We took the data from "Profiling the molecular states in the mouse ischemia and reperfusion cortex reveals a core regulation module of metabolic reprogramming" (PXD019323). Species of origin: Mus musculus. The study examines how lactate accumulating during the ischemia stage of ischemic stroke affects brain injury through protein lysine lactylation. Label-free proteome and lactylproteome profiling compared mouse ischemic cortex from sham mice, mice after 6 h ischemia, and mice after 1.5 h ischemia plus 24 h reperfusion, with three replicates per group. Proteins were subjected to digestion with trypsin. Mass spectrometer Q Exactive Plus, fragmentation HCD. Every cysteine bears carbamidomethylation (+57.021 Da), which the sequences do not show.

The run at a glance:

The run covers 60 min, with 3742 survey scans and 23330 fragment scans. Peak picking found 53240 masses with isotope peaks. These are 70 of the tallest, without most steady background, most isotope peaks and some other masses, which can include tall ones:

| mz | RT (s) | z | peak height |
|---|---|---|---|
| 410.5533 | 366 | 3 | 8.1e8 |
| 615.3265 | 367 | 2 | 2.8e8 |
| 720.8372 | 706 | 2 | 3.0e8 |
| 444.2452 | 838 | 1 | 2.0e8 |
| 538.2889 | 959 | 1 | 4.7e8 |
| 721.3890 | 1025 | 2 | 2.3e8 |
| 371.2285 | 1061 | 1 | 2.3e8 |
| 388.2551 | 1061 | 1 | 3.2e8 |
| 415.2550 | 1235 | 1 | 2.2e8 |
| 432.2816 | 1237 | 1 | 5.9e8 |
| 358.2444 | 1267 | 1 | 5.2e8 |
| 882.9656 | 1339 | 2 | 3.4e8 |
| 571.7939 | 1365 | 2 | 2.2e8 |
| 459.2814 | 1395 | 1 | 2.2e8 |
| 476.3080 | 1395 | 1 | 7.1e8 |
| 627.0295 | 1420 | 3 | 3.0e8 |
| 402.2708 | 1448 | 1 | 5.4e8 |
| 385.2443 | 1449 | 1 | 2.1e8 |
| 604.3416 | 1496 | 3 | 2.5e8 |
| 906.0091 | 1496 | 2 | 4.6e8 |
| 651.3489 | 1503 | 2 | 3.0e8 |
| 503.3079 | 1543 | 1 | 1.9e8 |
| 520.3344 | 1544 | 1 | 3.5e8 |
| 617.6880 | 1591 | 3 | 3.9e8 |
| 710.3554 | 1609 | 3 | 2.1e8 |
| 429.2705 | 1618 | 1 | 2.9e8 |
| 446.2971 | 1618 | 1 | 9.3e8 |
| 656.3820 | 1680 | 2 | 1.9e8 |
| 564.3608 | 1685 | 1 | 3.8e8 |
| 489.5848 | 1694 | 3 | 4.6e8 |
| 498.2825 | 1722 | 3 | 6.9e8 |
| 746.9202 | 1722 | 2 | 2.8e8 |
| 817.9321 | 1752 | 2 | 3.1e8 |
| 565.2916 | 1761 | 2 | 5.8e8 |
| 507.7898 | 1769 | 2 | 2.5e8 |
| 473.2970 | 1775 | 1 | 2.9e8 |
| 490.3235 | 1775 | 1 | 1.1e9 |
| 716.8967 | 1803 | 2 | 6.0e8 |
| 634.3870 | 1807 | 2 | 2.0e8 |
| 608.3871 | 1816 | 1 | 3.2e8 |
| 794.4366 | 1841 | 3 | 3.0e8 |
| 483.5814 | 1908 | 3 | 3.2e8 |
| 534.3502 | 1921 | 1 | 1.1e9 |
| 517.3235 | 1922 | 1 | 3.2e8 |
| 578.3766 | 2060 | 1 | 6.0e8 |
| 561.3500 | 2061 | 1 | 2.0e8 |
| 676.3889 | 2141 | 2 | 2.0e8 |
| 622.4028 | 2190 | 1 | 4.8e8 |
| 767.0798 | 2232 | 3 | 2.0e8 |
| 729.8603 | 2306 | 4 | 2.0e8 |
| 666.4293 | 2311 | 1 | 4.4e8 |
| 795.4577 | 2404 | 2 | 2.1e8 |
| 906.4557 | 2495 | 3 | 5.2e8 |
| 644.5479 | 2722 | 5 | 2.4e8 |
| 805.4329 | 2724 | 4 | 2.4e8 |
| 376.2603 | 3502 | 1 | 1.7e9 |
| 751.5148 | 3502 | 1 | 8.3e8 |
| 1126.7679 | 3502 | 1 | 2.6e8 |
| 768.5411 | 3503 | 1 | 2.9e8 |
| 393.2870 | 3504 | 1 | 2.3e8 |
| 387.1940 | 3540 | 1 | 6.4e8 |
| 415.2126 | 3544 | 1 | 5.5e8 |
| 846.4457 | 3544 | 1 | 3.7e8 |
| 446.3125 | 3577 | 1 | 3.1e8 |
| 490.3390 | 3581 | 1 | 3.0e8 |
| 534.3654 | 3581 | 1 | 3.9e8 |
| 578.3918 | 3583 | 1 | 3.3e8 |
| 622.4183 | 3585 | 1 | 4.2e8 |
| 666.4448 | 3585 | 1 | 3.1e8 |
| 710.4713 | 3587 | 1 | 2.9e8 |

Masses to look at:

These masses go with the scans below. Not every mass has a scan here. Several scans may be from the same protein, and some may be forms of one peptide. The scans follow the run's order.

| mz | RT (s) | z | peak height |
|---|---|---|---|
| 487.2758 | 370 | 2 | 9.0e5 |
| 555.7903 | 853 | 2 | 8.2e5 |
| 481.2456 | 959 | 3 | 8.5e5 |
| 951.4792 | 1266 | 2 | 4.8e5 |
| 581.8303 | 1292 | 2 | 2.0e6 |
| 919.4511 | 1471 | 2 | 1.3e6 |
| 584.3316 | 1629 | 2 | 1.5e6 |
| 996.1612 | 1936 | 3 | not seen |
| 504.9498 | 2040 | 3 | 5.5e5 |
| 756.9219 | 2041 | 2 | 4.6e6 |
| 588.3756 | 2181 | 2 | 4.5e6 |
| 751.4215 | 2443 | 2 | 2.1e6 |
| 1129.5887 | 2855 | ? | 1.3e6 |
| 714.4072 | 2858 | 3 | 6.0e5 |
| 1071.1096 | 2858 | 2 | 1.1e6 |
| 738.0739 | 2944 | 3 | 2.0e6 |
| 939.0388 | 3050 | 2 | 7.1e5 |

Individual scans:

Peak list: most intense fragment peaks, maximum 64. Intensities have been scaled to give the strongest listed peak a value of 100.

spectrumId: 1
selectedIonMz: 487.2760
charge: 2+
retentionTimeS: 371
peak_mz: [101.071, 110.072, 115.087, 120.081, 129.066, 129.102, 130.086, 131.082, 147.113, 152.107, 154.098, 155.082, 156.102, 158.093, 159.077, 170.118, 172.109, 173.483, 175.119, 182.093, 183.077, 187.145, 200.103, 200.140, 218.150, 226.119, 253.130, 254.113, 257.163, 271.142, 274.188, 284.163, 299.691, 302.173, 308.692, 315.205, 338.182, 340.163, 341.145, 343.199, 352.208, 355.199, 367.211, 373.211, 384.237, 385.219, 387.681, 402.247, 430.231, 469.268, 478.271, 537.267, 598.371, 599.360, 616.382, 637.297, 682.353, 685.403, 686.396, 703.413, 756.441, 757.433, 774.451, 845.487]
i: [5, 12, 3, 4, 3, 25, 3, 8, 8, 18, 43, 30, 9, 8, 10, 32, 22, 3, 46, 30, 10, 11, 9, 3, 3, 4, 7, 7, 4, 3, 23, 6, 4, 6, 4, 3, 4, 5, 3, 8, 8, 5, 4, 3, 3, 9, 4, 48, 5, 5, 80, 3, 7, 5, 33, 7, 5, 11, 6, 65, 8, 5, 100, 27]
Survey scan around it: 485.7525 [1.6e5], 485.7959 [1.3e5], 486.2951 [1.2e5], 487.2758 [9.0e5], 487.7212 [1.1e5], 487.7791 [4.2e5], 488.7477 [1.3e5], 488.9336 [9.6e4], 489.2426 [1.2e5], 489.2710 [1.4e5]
What each peak is: 175.12: y1+ +R, 274.19: y2+ +V, 402.25: y3+ +Q, 616.38: y4+ +K[hydroxyisobutyryl], 308.69: y4++, 703.41: y5+ +S, 352.21: y5++, 774.45: y6+ +A, 845.49: y7+ +A, 200.10: b2+ +QA, 271.14: b3+ +A, 158.09: y1-NH3+, 257.16: y2-NH3+, 384.24: y3-H2O+, 385.22: y3-NH3+, 598.37: y4-H2O+, 599.36: y4-NH3+, 685.40: y5-H2O+, 343.20: y5-H2O++, 756.44: y6-H2O+, 757.43: y6-NH3+, 182.09: b2-H2O+, 183.08: b2-NH3+, 253.13: b3-H2O+, 254.11: b3-NH3+, 340.16: b4-H2O+, 341.15: b4-NH3+, 682.35: b6-H2O+, 101.07: a1+, 172.11: a2+, 478.27: parent-H2O++, 131.08: int(AS-CO), 159.08: int(AS), 284.16: int(SK[hydroxyisobutyryl]-H2O), 302.17: int(SK[hydroxyisobutyryl]), 355.20: int(ASK[hydroxyisobutyryl]-H2O), 373.21: int(ASK[hydroxyisobutyryl]), 430.23: int(SK[hydroxyisobutyryl]Q)
Possible sequences:
- QAASK[hydroxyisobutyryl]QVR 0.90
From: Myosin-9 (Myh9, Q8VDD5)

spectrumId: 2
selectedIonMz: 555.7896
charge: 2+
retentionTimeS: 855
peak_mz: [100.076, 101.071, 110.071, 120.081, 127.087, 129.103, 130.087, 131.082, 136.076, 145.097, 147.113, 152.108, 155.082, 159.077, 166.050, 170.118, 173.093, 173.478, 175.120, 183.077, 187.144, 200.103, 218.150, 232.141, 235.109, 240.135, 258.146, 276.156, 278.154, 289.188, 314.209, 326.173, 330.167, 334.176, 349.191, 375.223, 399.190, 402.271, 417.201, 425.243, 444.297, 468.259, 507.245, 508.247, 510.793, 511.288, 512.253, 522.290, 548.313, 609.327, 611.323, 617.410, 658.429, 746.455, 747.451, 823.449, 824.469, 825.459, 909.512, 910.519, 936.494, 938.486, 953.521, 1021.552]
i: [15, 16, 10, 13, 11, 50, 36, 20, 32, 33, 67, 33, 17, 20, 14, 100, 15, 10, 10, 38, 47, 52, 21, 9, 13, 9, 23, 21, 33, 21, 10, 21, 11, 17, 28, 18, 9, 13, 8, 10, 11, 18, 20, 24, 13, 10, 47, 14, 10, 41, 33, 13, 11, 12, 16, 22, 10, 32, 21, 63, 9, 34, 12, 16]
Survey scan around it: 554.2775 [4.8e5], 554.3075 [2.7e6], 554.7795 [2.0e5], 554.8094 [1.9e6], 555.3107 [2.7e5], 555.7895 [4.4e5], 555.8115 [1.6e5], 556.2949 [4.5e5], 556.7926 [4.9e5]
What each peak is: 147.11: y1+ +K, 276.16: y2+ +E, 375.22: y3+ +V, 522.29: y4+ +F, 609.33: y5+ +S, 938.49: y7+ +DK[hydroxyisobutyryl], 173.09: b2+ +AT, 129.10: y1-H2O+, 130.09: y1-NH3+, 258.15: y2-H2O+, 155.08: b2-H2O+, 145.10: a2+, 334.18: int(SFV), 399.19: int(DK[hydroxyisobutyryl]S-H2O), 417.20: int(DK[hydroxyisobutyryl]S), 548.31: int(K[hydroxyisobutyryl]SFV), 120.08: immonium F
Possible sequences:
- ATDK[hydroxyisobutyryl]SFVEK 0.90
From: Myosin-9 (Myh9, Q8VDD5) (or a close relative)

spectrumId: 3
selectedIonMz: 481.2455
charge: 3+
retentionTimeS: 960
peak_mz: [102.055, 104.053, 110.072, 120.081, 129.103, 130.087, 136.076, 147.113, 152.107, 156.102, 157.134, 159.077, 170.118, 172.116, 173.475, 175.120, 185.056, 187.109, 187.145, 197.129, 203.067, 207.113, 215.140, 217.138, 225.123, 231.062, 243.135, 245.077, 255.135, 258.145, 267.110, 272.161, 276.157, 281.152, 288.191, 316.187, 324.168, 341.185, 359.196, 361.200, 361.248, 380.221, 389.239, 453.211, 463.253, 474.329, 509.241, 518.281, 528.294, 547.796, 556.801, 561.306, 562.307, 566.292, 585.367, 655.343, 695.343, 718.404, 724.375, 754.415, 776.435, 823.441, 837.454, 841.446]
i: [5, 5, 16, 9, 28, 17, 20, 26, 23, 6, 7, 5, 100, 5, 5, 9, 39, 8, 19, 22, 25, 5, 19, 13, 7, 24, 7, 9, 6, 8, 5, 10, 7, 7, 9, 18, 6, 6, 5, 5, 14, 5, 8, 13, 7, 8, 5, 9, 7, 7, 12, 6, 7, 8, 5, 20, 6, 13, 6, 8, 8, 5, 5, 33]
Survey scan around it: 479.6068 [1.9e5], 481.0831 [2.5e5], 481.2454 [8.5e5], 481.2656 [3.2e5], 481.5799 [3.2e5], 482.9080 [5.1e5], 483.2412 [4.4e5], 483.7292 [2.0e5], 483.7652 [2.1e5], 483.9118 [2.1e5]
What each peak is: 147.11: y1+ +K, 276.16: y2+ +E, 389.24: y3+ +L, 518.28: y4+ +E, 655.34: y5+ +H, 754.42: y6+ +V, 841.45: y7+ +S, 528.29: y8++ +K[hydroxyisobutyryl], 556.80: y9++ +G, 231.06: b2+ +DD, 129.10: y1-H2O+, 130.09: y1-NH3+, 258.15: y2-H2O+, 823.44: y7-H2O+, 547.80: y9-H2O++, 203.07: a2+, 324.17: int(SVH), 341.19: int(GK[hydroxyisobutyryl]S-H2O), 359.20: int(GK[hydroxyisobutyryl]S), 453.21: int(SVHE), 509.24: int(HELE), 102.06: immonium E, 110.07: immonium H
Possible sequences:
- DDVGK[hydroxyisobutyryl]SVHELEK 0.90
From: Myosin-9 (Myh9, Q8VDD5)

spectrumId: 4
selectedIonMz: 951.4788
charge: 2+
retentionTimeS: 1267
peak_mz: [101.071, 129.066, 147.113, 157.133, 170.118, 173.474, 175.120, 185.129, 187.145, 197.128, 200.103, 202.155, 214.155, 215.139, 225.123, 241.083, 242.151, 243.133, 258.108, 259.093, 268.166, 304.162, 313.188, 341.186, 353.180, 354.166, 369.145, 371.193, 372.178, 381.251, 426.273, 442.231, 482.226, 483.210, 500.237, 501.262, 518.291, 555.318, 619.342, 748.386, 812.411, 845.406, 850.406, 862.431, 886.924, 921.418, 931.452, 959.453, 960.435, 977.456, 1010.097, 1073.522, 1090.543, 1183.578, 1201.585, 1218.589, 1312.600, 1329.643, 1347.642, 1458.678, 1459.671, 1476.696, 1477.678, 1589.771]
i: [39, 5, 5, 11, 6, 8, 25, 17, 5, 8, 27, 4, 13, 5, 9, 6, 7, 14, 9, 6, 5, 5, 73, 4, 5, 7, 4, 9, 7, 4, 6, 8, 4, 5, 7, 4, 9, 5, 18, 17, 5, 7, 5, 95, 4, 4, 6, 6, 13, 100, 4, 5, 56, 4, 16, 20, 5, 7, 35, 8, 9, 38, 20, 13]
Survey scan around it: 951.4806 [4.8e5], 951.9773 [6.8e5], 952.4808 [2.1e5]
What each peak is: 175.12: y1+ +R, 304.16: y2+ +E, 518.29: y3+ +K[hydroxyisobutyryl], 619.34: y4+ +T, 748.39: y5+ +E, 862.43: y6+ +N, 977.46: y7+ +D, 1090.54: y8+ +L, 1218.59: y9+ +Q, 1347.64: y10+ +E, 1476.70: y11+ +E, 1589.77: y12+ +L, 185.13: b2+ +IA, 313.19: b3+ +Q, 426.27: b4+ +L, 555.32: b5+ +E, 812.41: b7+ +EQ, 501.26: y3-NH3+, 845.41: y6-NH3+, 959.45: y7-H2O+, 960.44: y7-NH3+, 1073.52: y8-NH3+, 1201.59: y9-NH3+, 1329.64: y10-H2O+, 1458.68: y11-H2O+, 1459.67: y11-NH3+, 850.41: y13-H2O++, 157.13: a2+, 200.10: int(AQ), 214.16: int(QL-CO), 215.14: int(LE-CO), 225.12: int(LE-H2O), 241.08: int(EE-H2O), 242.15: int(QL), 243.13: int(LE), 258.11: int(EQ), 259.09: int(EE), 353.18: int(QLE-H2O), 354.17: int(LEE-H2O), 371.19: int(QLE), 372.18: int(LEE), 442.23: int(AQLE), 500.24: int(QLEE), 101.07: immonium Q
Possible sequences:
- IAQLEEQLDNETK[hydroxyisobutyryl]ER 0.90
From: Myosin-9 (Myh9, Q8VDD5)

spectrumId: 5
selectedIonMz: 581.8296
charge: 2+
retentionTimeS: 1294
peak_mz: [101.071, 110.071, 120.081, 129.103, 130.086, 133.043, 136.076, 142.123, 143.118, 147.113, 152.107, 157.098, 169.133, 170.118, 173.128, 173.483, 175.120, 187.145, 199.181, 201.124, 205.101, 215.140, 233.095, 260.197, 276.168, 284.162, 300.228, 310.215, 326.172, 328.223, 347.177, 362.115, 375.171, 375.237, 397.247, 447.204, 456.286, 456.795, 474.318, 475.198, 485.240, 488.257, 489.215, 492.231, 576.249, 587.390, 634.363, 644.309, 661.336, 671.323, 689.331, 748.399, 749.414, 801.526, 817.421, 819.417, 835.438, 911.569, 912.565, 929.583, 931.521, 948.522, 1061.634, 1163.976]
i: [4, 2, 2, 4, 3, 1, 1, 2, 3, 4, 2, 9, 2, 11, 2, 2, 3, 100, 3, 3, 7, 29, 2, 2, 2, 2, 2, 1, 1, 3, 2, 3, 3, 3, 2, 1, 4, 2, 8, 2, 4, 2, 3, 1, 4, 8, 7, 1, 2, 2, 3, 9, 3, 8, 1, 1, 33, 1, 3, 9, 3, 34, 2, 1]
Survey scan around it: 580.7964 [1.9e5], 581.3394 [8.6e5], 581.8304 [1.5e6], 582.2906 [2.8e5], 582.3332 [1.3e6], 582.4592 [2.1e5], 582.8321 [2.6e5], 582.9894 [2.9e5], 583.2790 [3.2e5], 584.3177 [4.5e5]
What each peak is: 147.11: y1+ +K, 260.20: y2+ +L, 634.36: y4+ +CK[hydroxyisobutyryl], 748.40: y5+ +N, 835.44: y6+ +S, 948.52: y7+ +L, 215.14: b2+ +TL, 328.22: b3+ +L, 689.33: b6+ +SNC, 129.10: y1-H2O+, 130.09: y1-NH3+, 817.42: y6-H2O+, 310.22: b3-H2O+, 397.25: b4-H2O+, 671.32: b6-H2O+, 187.15: a2+, 300.23: a3+, 661.34: a6+, 173.13: int(LS-CO), 201.12: int(LS), 347.18: int(CK[hydroxyisobutyryl]-CO), 362.12: int(SNC), 375.17: int(CK[hydroxyisobutyryl]), 475.20: int(LSNC), 488.26: int(CK[hydroxyisobutyryl]L), 489.22: int(NCK[hydroxyisobutyryl]), 576.25: int(SNCK[hydroxyisobutyryl]), 133.04: immonium C(cam)
Possible sequences:
- TLLSNCK[hydroxyisobutyryl]LK 0.90
From: Leucine-rich PPR motif-containing protein, mitochondrial (Lrpprc, Q6PB66)

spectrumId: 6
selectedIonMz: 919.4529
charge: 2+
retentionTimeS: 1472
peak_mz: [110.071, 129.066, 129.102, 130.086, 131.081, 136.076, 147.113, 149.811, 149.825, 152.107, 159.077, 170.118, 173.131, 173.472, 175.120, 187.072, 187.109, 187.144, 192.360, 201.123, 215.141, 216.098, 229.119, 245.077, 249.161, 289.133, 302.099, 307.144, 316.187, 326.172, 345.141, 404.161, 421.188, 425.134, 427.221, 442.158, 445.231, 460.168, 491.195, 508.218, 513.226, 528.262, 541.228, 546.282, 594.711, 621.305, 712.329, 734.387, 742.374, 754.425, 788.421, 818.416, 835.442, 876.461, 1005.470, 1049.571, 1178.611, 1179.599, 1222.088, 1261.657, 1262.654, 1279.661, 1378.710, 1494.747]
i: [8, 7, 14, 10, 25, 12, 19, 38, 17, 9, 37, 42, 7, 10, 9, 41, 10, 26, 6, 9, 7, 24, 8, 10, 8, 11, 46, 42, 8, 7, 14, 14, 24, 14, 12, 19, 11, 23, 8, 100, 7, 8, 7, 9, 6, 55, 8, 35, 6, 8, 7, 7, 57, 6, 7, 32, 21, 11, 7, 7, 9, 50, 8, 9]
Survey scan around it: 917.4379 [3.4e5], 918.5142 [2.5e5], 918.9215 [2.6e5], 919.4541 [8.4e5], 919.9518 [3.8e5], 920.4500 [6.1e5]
What each peak is: 147.11: y1+ +K, 307.14: y2+ +C, 421.19: y3+ +N, 508.22: y4+ +S, 621.31: y5+ +L, 734.39: y6+ +L, 835.44: y7+ +T, 1049.57: y8+ +K[hydroxyisobutyryl], 1178.61: y9+ +E, 1279.66: y10+ +T, 159.08: b2+ +SA, 216.10: b3+ +G, 345.14: b4+ +E, 460.17: b5+ +D, 129.10: y1-H2O+, 130.09: y1-NH3+, 289.13: y2-H2O+, 404.16: y3-NH3+, 491.20: y4-NH3+, 818.42: y7-NH3+, 1261.66: y10-H2O+, 442.16: b5-H2O+, 541.23: b6-H2O+, 131.08: a2+, 129.07: int(AG), 173.13: int(VT-CO), 187.07: int(GE), 187.14: int(TL-CO), 201.12: int(VT), 215.14: int(TL), 245.08: int(ED), 302.10: int(GED), 316.19: int(K[hydroxyisobutyryl]T), 427.22: int(TEK[hydroxyisobutyryl]-H2O), 445.23: int(TEK[hydroxyisobutyryl]), 546.28: int(TEK[hydroxyisobutyryl]T), 1262.65: y10-H2O+ iso1
Possible sequences:
- SAGEDVTEK[hydroxyisobutyryl]TLLSNCK 0.90
From: Leucine-rich PPR motif-containing protein, mitochondrial (Lrpprc, Q6PB66)

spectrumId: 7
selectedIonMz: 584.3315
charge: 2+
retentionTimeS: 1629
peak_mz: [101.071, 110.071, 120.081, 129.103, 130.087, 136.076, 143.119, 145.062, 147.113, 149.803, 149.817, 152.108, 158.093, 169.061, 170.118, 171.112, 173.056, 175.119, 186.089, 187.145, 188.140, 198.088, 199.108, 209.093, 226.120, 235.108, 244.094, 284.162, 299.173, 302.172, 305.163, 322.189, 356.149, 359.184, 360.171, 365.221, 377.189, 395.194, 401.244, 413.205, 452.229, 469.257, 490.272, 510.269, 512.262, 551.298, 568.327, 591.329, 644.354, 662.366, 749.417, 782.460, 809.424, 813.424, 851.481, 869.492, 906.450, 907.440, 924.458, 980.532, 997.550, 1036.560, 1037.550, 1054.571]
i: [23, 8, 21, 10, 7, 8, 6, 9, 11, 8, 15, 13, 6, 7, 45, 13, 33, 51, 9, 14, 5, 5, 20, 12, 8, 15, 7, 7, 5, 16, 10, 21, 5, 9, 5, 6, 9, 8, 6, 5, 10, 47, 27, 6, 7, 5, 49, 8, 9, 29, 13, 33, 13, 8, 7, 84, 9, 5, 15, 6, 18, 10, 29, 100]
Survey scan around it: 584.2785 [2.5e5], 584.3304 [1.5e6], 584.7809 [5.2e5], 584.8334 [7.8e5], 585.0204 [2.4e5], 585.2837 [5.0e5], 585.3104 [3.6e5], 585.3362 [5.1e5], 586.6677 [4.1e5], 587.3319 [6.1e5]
What each peak is: 175.12: y1+ +R, 322.19: y2+ +F, 469.26: y3+ +F, 568.33: y4+ +V, 782.46: y5+ +K[hydroxyisobutyryl], 869.49: y6+ +S, 997.55: y7+ +Q, 1054.57: y8+ +G, 171.11: b2+ +IG, 299.17: b3+ +Q, 158.09: y1-NH3+, 305.16: y2-NH3+, 452.23: y3-NH3+, 551.30: y4-NH3+, 851.48: y6-H2O+, 980.53: y7-NH3+, 490.27: y7-H2O++, 1036.56: y8-H2O+, 1037.55: y8-NH3+, 143.12: a2+, 186.09: int(GQ), 284.16: int(SK[hydroxyisobutyryl]-H2O), 302.17: int(SK[hydroxyisobutyryl]), 401.24: int(SK[hydroxyisobutyryl]V), 101.07: immonium Q, 120.08: immonium F
Possible sequences:
- IGQSK[hydroxyisobutyryl]VFFR 0.90
From: Myosin-9 (Myh9, Q8VDD5)

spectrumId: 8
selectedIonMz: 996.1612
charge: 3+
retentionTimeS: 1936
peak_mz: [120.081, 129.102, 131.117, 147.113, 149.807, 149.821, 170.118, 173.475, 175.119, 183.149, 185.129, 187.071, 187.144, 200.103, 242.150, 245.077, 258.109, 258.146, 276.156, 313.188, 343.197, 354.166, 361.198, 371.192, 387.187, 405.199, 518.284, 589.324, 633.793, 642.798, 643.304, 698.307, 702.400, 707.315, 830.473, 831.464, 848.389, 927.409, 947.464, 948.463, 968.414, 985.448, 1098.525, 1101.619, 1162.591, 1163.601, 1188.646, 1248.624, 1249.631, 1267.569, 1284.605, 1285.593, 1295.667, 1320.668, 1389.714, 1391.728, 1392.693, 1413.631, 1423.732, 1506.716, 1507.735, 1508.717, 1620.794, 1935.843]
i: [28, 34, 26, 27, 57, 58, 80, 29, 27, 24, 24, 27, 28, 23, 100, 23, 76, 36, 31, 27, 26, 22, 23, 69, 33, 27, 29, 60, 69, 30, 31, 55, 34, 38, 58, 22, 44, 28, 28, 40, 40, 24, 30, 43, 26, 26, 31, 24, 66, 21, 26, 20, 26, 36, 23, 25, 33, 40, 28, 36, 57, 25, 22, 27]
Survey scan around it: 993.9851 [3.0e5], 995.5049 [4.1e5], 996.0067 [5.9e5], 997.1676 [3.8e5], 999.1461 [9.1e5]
What each peak is: 147.11: y1+ +K, 276.16: y2+ +E, 405.20: y3+ +E, 518.28: y4+ +L, 589.32: y5+ +A, 702.40: y6+ +L, 830.47: y8+ +GA, 1101.62: y10+ +GK[hydroxyisobutyryl], 1188.65: y11+ +S, 1389.71: y13+ +NS, 200.10: b2+ +QA, 371.19: b6++, 985.45: b8+ +DE, 1098.53: b9+ +L, 1284.61: b11+ +AD, 642.80: b11++, 1413.63: b12+ +E, 707.32: b12++, 129.10: y1-H2O+, 258.15: y2-H2O+, 387.19: y3-H2O+, 343.20: y6-NH3++, 968.41: b8-NH3+, 1267.57: b11-NH3+, 633.79: b11-H2O++, 698.31: b12-H2O++, 1508.72: b13-H2O+, 185.13: int(LA), 187.07: int(AD), 242.15: int(GAL), 245.08: int(DE), 258.11: int(QE), 313.19: int(GALA), 643.30: b11++ iso1
Possible sequences:
- QAQQERDELADEIANSSGK[hydroxyisobutyryl]GALALEEK 0.90
From: Myosin-9 (Myh9, Q8VDD5)

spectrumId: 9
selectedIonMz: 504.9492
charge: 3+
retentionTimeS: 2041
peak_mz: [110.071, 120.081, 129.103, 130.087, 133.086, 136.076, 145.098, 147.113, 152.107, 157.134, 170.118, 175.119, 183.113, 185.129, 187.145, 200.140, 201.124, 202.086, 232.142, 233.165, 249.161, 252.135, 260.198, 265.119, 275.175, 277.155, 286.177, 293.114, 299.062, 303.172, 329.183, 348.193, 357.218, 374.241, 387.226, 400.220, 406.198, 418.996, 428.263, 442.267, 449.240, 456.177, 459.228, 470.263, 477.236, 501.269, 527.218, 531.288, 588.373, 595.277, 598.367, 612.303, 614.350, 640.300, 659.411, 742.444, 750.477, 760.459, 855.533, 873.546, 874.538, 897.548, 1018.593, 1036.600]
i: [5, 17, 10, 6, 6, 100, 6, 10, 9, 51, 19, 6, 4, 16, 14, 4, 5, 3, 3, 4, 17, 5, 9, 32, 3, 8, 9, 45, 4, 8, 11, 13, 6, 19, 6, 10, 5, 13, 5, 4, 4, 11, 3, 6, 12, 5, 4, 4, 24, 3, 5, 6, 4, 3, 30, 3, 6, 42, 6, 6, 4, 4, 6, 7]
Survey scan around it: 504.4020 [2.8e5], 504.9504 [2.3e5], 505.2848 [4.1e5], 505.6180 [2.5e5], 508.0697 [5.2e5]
What each peak is: 147.11: y1+ +K, 260.20: y2+ +L, 374.24: y3+ +N, 588.37: y4+ +K[hydroxyisobutyryl], 659.41: y5+ +A, 760.46: y6+ +T, 873.55: y7+ +L, 1036.60: y8+ +Y, 185.13: b2+ +AL, 348.19: b3+ +Y, 477.24: b4+ +E, 640.30: b5+ +Y, 129.10: y1-H2O+, 130.09: y1-NH3+, 357.22: y3-NH3+, 286.18: y4-NH3++, 742.44: y6-H2O+, 855.53: y7-H2O+, 1018.59: y8-H2O+, 459.23: b4-H2O+, 157.13: a2+, 449.24: a4+, 612.30: a5+, 249.16: int(LY-CO), 265.12: int(YE-CO), 277.16: int(LY), 293.11: int(YE), 329.18: int(K[hydroxyisobutyryl]N), 387.23: int(TAK[hydroxyisobutyryl]), 400.22: int(AK[hydroxyisobutyryl]N), 406.20: int(LYE), 442.27: int(K[hydroxyisobutyryl]NL), 456.18: int(YEY), 501.27: int(TAK[hydroxyisobutyryl]N), 136.08: immonium Y
Possible sequences:
- ALYEYLTAK[hydroxyisobutyryl]NLK 0.90
From: Leucine-rich PPR motif-containing protein, mitochondrial (Lrpprc, Q6PB66)

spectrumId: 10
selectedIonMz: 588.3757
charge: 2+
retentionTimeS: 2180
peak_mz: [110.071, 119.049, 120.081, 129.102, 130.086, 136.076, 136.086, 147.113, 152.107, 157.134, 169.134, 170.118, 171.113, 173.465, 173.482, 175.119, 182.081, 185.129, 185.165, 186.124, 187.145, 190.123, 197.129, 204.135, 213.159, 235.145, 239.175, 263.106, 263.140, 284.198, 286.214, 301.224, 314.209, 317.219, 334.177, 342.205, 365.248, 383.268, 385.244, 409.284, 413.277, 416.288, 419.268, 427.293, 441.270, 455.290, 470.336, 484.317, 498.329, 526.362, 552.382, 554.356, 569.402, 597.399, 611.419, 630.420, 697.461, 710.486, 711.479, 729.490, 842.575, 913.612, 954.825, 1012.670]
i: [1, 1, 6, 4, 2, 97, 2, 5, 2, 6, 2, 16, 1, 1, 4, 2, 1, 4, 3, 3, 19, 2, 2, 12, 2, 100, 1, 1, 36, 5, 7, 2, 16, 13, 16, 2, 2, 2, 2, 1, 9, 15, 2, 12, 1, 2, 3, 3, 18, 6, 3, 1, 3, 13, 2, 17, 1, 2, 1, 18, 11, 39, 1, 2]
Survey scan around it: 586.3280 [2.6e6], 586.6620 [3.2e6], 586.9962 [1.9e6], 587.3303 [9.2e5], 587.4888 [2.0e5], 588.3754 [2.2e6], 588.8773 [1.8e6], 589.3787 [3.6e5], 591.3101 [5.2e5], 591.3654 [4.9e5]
What each peak is: 147.11: y1+ +K, 204.14: y2+ +G, 317.22: y3+ +L, 416.29: y4+ +V, 630.42: y5+ +K[hydroxyisobutyryl], 729.49: y6+ +V, 365.25: y6++, 842.58: y7+ +L, 913.61: y8+ +A, 1012.67: y9+ +V, 263.14: b2+ +YV, 334.18: b3+ +A, 129.10: y1-H2O+, 130.09: y1-NH3+, 186.12: y2-H2O+, 413.28: y7-NH3++, 498.33: y9-NH3++, 235.15: a2+, 157.13: int(AL-CO), 171.11: int(VA), 185.13: int(AL), 185.17: int(LV-CO), 213.16: int(LV), 284.20: int(VAL), 286.21: int(VK[hydroxyisobutyryl]-CO), 314.21: int(VK[hydroxyisobutyryl]), 383.27: int(VALV), 427.29: int(LVK[hydroxyisobutyryl]), 484.32: int(K[hydroxyisobutyryl]VLG), 526.36: int(LVK[hydroxyisobutyryl]V), 136.08: immonium Y
Possible sequences:
- YVALVK[hydroxyisobutyryl]VLGK 0.90
From: Leucine-rich PPR motif-containing protein, mitochondrial (Lrpprc, Q6PB66)

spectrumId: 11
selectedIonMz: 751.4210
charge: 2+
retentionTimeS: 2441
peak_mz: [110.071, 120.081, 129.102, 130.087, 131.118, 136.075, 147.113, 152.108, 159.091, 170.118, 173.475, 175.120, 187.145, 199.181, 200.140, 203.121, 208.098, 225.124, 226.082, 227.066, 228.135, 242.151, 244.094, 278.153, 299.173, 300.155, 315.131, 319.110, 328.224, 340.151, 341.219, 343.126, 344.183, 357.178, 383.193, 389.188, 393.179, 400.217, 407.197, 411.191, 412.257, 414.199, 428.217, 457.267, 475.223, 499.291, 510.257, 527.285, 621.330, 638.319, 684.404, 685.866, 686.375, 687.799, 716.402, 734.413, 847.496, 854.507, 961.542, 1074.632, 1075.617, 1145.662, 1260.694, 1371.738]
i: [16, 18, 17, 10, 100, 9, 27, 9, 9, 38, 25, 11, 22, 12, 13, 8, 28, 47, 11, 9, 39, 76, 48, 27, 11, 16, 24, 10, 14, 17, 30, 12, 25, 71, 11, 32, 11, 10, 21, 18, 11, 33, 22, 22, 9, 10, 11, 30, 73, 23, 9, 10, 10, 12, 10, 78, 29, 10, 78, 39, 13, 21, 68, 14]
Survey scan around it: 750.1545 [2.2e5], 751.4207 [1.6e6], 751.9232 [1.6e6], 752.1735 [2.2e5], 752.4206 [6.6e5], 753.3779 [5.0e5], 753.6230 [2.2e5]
What each peak is: 147.11: y1+ +K, 278.15: y2+ +M, 407.20: y3+ +E, 621.33: y4+ +K[hydroxyisobutyryl], 734.41: y5+ +L, 847.50: y6+ +I, 961.54: y7+ +N, 1074.63: y8+ +I, 1145.66: y9+ +A, 1260.69: y10+ +D, 242.15: b2+ +LQ, 357.18: b3+ +D, 428.22: b4+ +A, 129.10: y1-H2O+, 130.09: y1-NH3+, 389.19: y3-H2O+, 716.40: y5-H2O+, 685.87: y11-H2O++, 225.12: b2-NH3+, 340.15: b3-NH3+, 411.19: b4-NH3+, 638.32: b6-NH3+, 200.14: int(IN-CO), 228.14: int(IN), 244.09: int(QD), 299.17: int(AIN), 300.16: int(DAI), 315.13: int(QDA), 328.22: int(LK[hydroxyisobutyryl]), 341.22: int(INI), 344.18: int(K[hydroxyisobutyryl]E), 412.26: int(AINI), 414.20: int(DAIN), 457.27: int(LK[hydroxyisobutyryl]E), 475.22: int(K[hydroxyisobutyryl]EM)
Possible sequences:
- LQDAINILK[hydroxyisobutyryl]EMK 0.90
From: Leucine-rich PPR motif-containing protein, mitochondrial (Lrpprc, Q6PB66)

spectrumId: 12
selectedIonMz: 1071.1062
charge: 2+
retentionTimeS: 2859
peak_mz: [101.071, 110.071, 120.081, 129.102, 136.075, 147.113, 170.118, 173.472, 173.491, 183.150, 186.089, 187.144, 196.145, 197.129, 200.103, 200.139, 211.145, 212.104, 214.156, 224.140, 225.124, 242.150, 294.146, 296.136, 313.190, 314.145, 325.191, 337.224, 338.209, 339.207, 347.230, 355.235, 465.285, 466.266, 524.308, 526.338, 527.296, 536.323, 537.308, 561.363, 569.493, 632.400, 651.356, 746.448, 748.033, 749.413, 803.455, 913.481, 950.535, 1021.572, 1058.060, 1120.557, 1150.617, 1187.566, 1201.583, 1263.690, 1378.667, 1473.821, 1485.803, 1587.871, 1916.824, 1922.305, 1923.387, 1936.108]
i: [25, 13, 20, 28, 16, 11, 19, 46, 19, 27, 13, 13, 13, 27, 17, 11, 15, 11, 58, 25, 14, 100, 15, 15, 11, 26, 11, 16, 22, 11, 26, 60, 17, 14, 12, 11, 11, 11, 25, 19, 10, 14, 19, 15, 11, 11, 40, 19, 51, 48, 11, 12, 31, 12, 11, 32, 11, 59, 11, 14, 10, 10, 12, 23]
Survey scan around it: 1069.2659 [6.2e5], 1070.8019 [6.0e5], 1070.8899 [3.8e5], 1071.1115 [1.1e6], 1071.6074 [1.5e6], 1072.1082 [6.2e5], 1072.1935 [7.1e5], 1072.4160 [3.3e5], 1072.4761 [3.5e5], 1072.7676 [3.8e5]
What each peak is: 147.11: y1+ +K, 347.23: y3+ +TV, 561.36: y4+ +K[hydroxyisobutyryl], 632.40: y5+ +A, 746.45: y6+ +N, 803.46: y7+ +G, 950.54: y8+ +F, 1021.57: y9+ +A, 1150.62: y10+ +E, 1263.69: y11+ +L, 1473.82: y13+ +PI, 1587.87: y14+ +N, 242.15: b2+ +QL, 355.24: b3+ +L, 129.10: y1-H2O+, 224.14: b2-H2O+, 225.12: b2-NH3+, 337.22: b3-H2O+, 338.21: b3-NH3+, 465.29: b4-H2O+, 466.27: b4-NH3+, 536.32: b5-H2O+, 537.31: b5-NH3+, 651.36: b6-NH3+, 101.07: a1+, 214.16: a2+, 183.15: int(PI-CO), 186.09: int(AN), 200.10: int(QA), 211.15: int(PI), 212.10: int(NP), 313.19: int(LQA), 314.15: int(QAN), 524.31: int(PILEA), 120.08: immonium F
Possible sequences:
- QLLQANPILEAFGNAK[hydroxyisobutyryl]TVK 0.90
From: Myosin-9 (Myh9, Q8VDD5) (or a close relative)

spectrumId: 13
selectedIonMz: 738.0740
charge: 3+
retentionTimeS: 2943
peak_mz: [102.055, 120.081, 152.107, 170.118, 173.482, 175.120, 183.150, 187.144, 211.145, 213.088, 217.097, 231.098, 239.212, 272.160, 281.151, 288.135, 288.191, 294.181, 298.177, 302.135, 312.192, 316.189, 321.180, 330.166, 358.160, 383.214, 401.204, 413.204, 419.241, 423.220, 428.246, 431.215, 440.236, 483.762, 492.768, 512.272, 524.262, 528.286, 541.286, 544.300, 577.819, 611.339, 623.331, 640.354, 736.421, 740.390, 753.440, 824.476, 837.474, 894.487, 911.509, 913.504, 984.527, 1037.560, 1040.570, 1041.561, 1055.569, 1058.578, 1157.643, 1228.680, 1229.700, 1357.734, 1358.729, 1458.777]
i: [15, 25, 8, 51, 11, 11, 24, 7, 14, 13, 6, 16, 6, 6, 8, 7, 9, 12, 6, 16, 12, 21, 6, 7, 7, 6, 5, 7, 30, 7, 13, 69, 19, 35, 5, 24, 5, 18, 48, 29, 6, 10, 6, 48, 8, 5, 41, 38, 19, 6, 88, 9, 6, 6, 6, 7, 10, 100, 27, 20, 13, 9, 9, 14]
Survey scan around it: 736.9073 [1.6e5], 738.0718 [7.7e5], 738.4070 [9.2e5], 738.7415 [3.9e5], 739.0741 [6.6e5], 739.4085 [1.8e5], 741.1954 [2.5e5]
What each peak is: 175.12: y1+ +R, 383.21: y3+ +HA, 440.24: y4+ +G, 541.29: y5+ +T, 640.35: y6+ +V, 753.44: y7+ +L, 824.48: y8+ +A, 911.51: y9+ +S, 1058.58: y10+ +F, 1157.64: y11+ +V, 1228.68: y12+ +A, 1357.73: y13+ +E, 1458.78: y14+ +T, 316.19: b2+ +TK[hydroxyisobutyryl], 431.22: b3+ +D, 544.30: b4+ +L, 321.18: b5++ +P, 428.25: b7++ +IT, 984.53: b8+ +E, 492.77: b8++, 1055.57: b9+ +A, 528.29: b9++, 577.82: b10++ +V, 524.26: y5-NH3+, 894.49: y9-NH3+, 1040.57: y10-H2O+, 298.18: b2-H2O+, 413.20: b3-H2O+, 736.42: b6-H2O+, 837.47: b7-H2O+, 419.24: b7-H2O++, 483.76: b8-H2O++, 1037.56: b9-H2O+, 288.19: a2+, 183.15: int(LP-CO), 211.15: int(LP), 213.09: int(TE-H2O), 231.10: int(TE), 272.16: int(SAL), 294.18: int(PIT-H2O), 302.14: int(TEA), 312.19: int(PIT), 330.17: int(K[hydroxyisobutyryl]D), 401.20: int(TEAV), 512.27: int(PITEA), 611.34: int(PITEAV), 102.06: immonium E, 120.08: immonium F, 1358.73: y13+ iso1
Possible sequences:
- TK[hydroxyisobutyryl]DLPITEAVFSALVTGHAR 0.85
From: Leucine-rich PPR motif-containing protein, mitochondrial (Lrpprc, Q6PB66)

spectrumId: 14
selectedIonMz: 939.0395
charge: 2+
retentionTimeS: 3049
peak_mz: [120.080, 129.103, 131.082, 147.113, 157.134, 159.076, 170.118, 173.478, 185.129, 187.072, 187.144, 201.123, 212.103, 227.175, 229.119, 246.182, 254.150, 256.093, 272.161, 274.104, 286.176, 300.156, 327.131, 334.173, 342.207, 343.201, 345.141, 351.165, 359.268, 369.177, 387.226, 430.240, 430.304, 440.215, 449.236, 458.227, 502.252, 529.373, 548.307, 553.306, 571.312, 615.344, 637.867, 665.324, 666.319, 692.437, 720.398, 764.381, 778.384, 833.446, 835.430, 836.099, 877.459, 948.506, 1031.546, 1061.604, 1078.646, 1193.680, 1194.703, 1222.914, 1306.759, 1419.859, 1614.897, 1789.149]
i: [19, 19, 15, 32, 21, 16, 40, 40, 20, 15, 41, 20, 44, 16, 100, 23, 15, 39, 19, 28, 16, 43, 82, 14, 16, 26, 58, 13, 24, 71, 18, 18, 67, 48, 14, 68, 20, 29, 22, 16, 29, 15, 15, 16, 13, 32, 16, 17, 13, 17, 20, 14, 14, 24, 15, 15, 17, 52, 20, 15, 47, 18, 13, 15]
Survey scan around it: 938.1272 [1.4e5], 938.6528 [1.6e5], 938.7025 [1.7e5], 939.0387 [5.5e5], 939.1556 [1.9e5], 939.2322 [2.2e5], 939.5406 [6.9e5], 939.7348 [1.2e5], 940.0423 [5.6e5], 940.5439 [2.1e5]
What each peak is: 147.11: y1+ +K, 246.18: y2+ +V, 359.27: y3+ +L, 430.30: y4+ +A, 529.37: y5+ +V, 692.44: y6+ +Y, 1078.65: y9+ +TAK[hydroxyisobutyryl], 1193.68: y10+ +D, 1306.76: y11+ +L, 1419.86: y12+ +I, 229.12: b2+ +LD, 300.16: b3+ +A, 458.23: b5+ +SA, 571.31: b6+ +I, 129.10: y1-H2O+, 369.18: b4-H2O+, 440.22: b5-H2O+, 553.31: b6-H2O+, 201.12: a2+, 272.16: a3+, 131.08: int(AS-CO), 157.13: int(AI-CO), 159.08: int(AS), 185.13: int(AI), 187.07: int(DA), 227.18: int(IL), 256.09: int(DAS-H2O), 274.10: int(DAS), 286.18: int(AK[hydroxyisobutyryl]), 342.21: int(ILD), 343.20: int(ASAI), 345.14: int(DASA), 387.23: int(TAK[hydroxyisobutyryl]), 502.25: int(DTAK[hydroxyisobutyryl]), 548.31: int(AK[hydroxyisobutyryl]YV)
Possible sequences:
- LDASAILDTAK[hydroxyisobutyryl]YVALVK 0.90
From: Leucine-rich PPR motif-containing protein, mitochondrial (Lrpprc, Q6PB66)

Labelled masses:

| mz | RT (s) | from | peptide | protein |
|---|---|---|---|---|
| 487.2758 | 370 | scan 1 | QAASK[hydroxyisobutyryl]QVR | Myh9 |
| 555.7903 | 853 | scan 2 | ATDK[hydroxyisobutyryl]SFVEK | Myh9 (or a close relative) |
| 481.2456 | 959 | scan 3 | DDVGK[hydroxyisobutyryl]SVHELEK | Myh9 |
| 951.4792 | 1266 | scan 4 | IAQLEEQLDNETK[hydroxyisobutyryl]ER | Myh9 |
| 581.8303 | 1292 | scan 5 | TLLSNCK[hydroxyisobutyryl]LK | Lrpprc |
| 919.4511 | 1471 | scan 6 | SAGEDVTEK[hydroxyisobutyryl]TLLSNCK | Lrpprc |
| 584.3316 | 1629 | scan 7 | IGQSK[hydroxyisobutyryl]VFFR | Myh9 |
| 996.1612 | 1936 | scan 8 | QAQQERDELADEIANSSGK[hydroxyisobutyryl]GALALEEK | Myh9 |
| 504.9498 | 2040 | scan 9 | ALYEYLTAK[hydroxyisobutyryl]NLK | Lrpprc |
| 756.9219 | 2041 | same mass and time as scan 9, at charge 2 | ALYEYLTAK[hydroxyisobutyryl]NLK | Lrpprc |
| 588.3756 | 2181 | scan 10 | YVALVK[hydroxyisobutyryl]VLGK | Lrpprc |
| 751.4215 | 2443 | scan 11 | LQDAINILK[hydroxyisobutyryl]EMK | Lrpprc |
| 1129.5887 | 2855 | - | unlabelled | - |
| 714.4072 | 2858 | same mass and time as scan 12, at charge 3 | QLLQANPILEAFGNAK[hydroxyisobutyryl]TVK | Myh9 (or a close relative) |
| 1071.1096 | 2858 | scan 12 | QLLQANPILEAFGNAK[hydroxyisobutyryl]TVK | Myh9 (or a close relative) |
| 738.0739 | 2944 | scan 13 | TK[hydroxyisobutyryl]DLPITEAVFSALVTGHAR | Lrpprc |
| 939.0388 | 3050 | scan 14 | LDASAILDTAK[hydroxyisobutyryl]YVALVK | Lrpprc |

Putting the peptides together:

- Scans 1, 2, 3, 4, 7, 8 and 12: 7 peptides of Myosin-9 (Myh9, Q8VDD5). These scans cover residues 210-228, 537-545, 756-764, 1514-1525, 1698-1724 and 1816-1838 of its 1960 residues. 2 of the peptides could also come from a close relative.
- Scans 5, 6, 9, 10, 11, 13 and 14: 7 peptides of Leucine-rich PPR motif-containing protein, mitochondrial (Lrpprc, Q6PB66). These scans cover residues 224-243, 739-759, 763-774, 1028-1045 and 1337-1348 of its 1392 residues.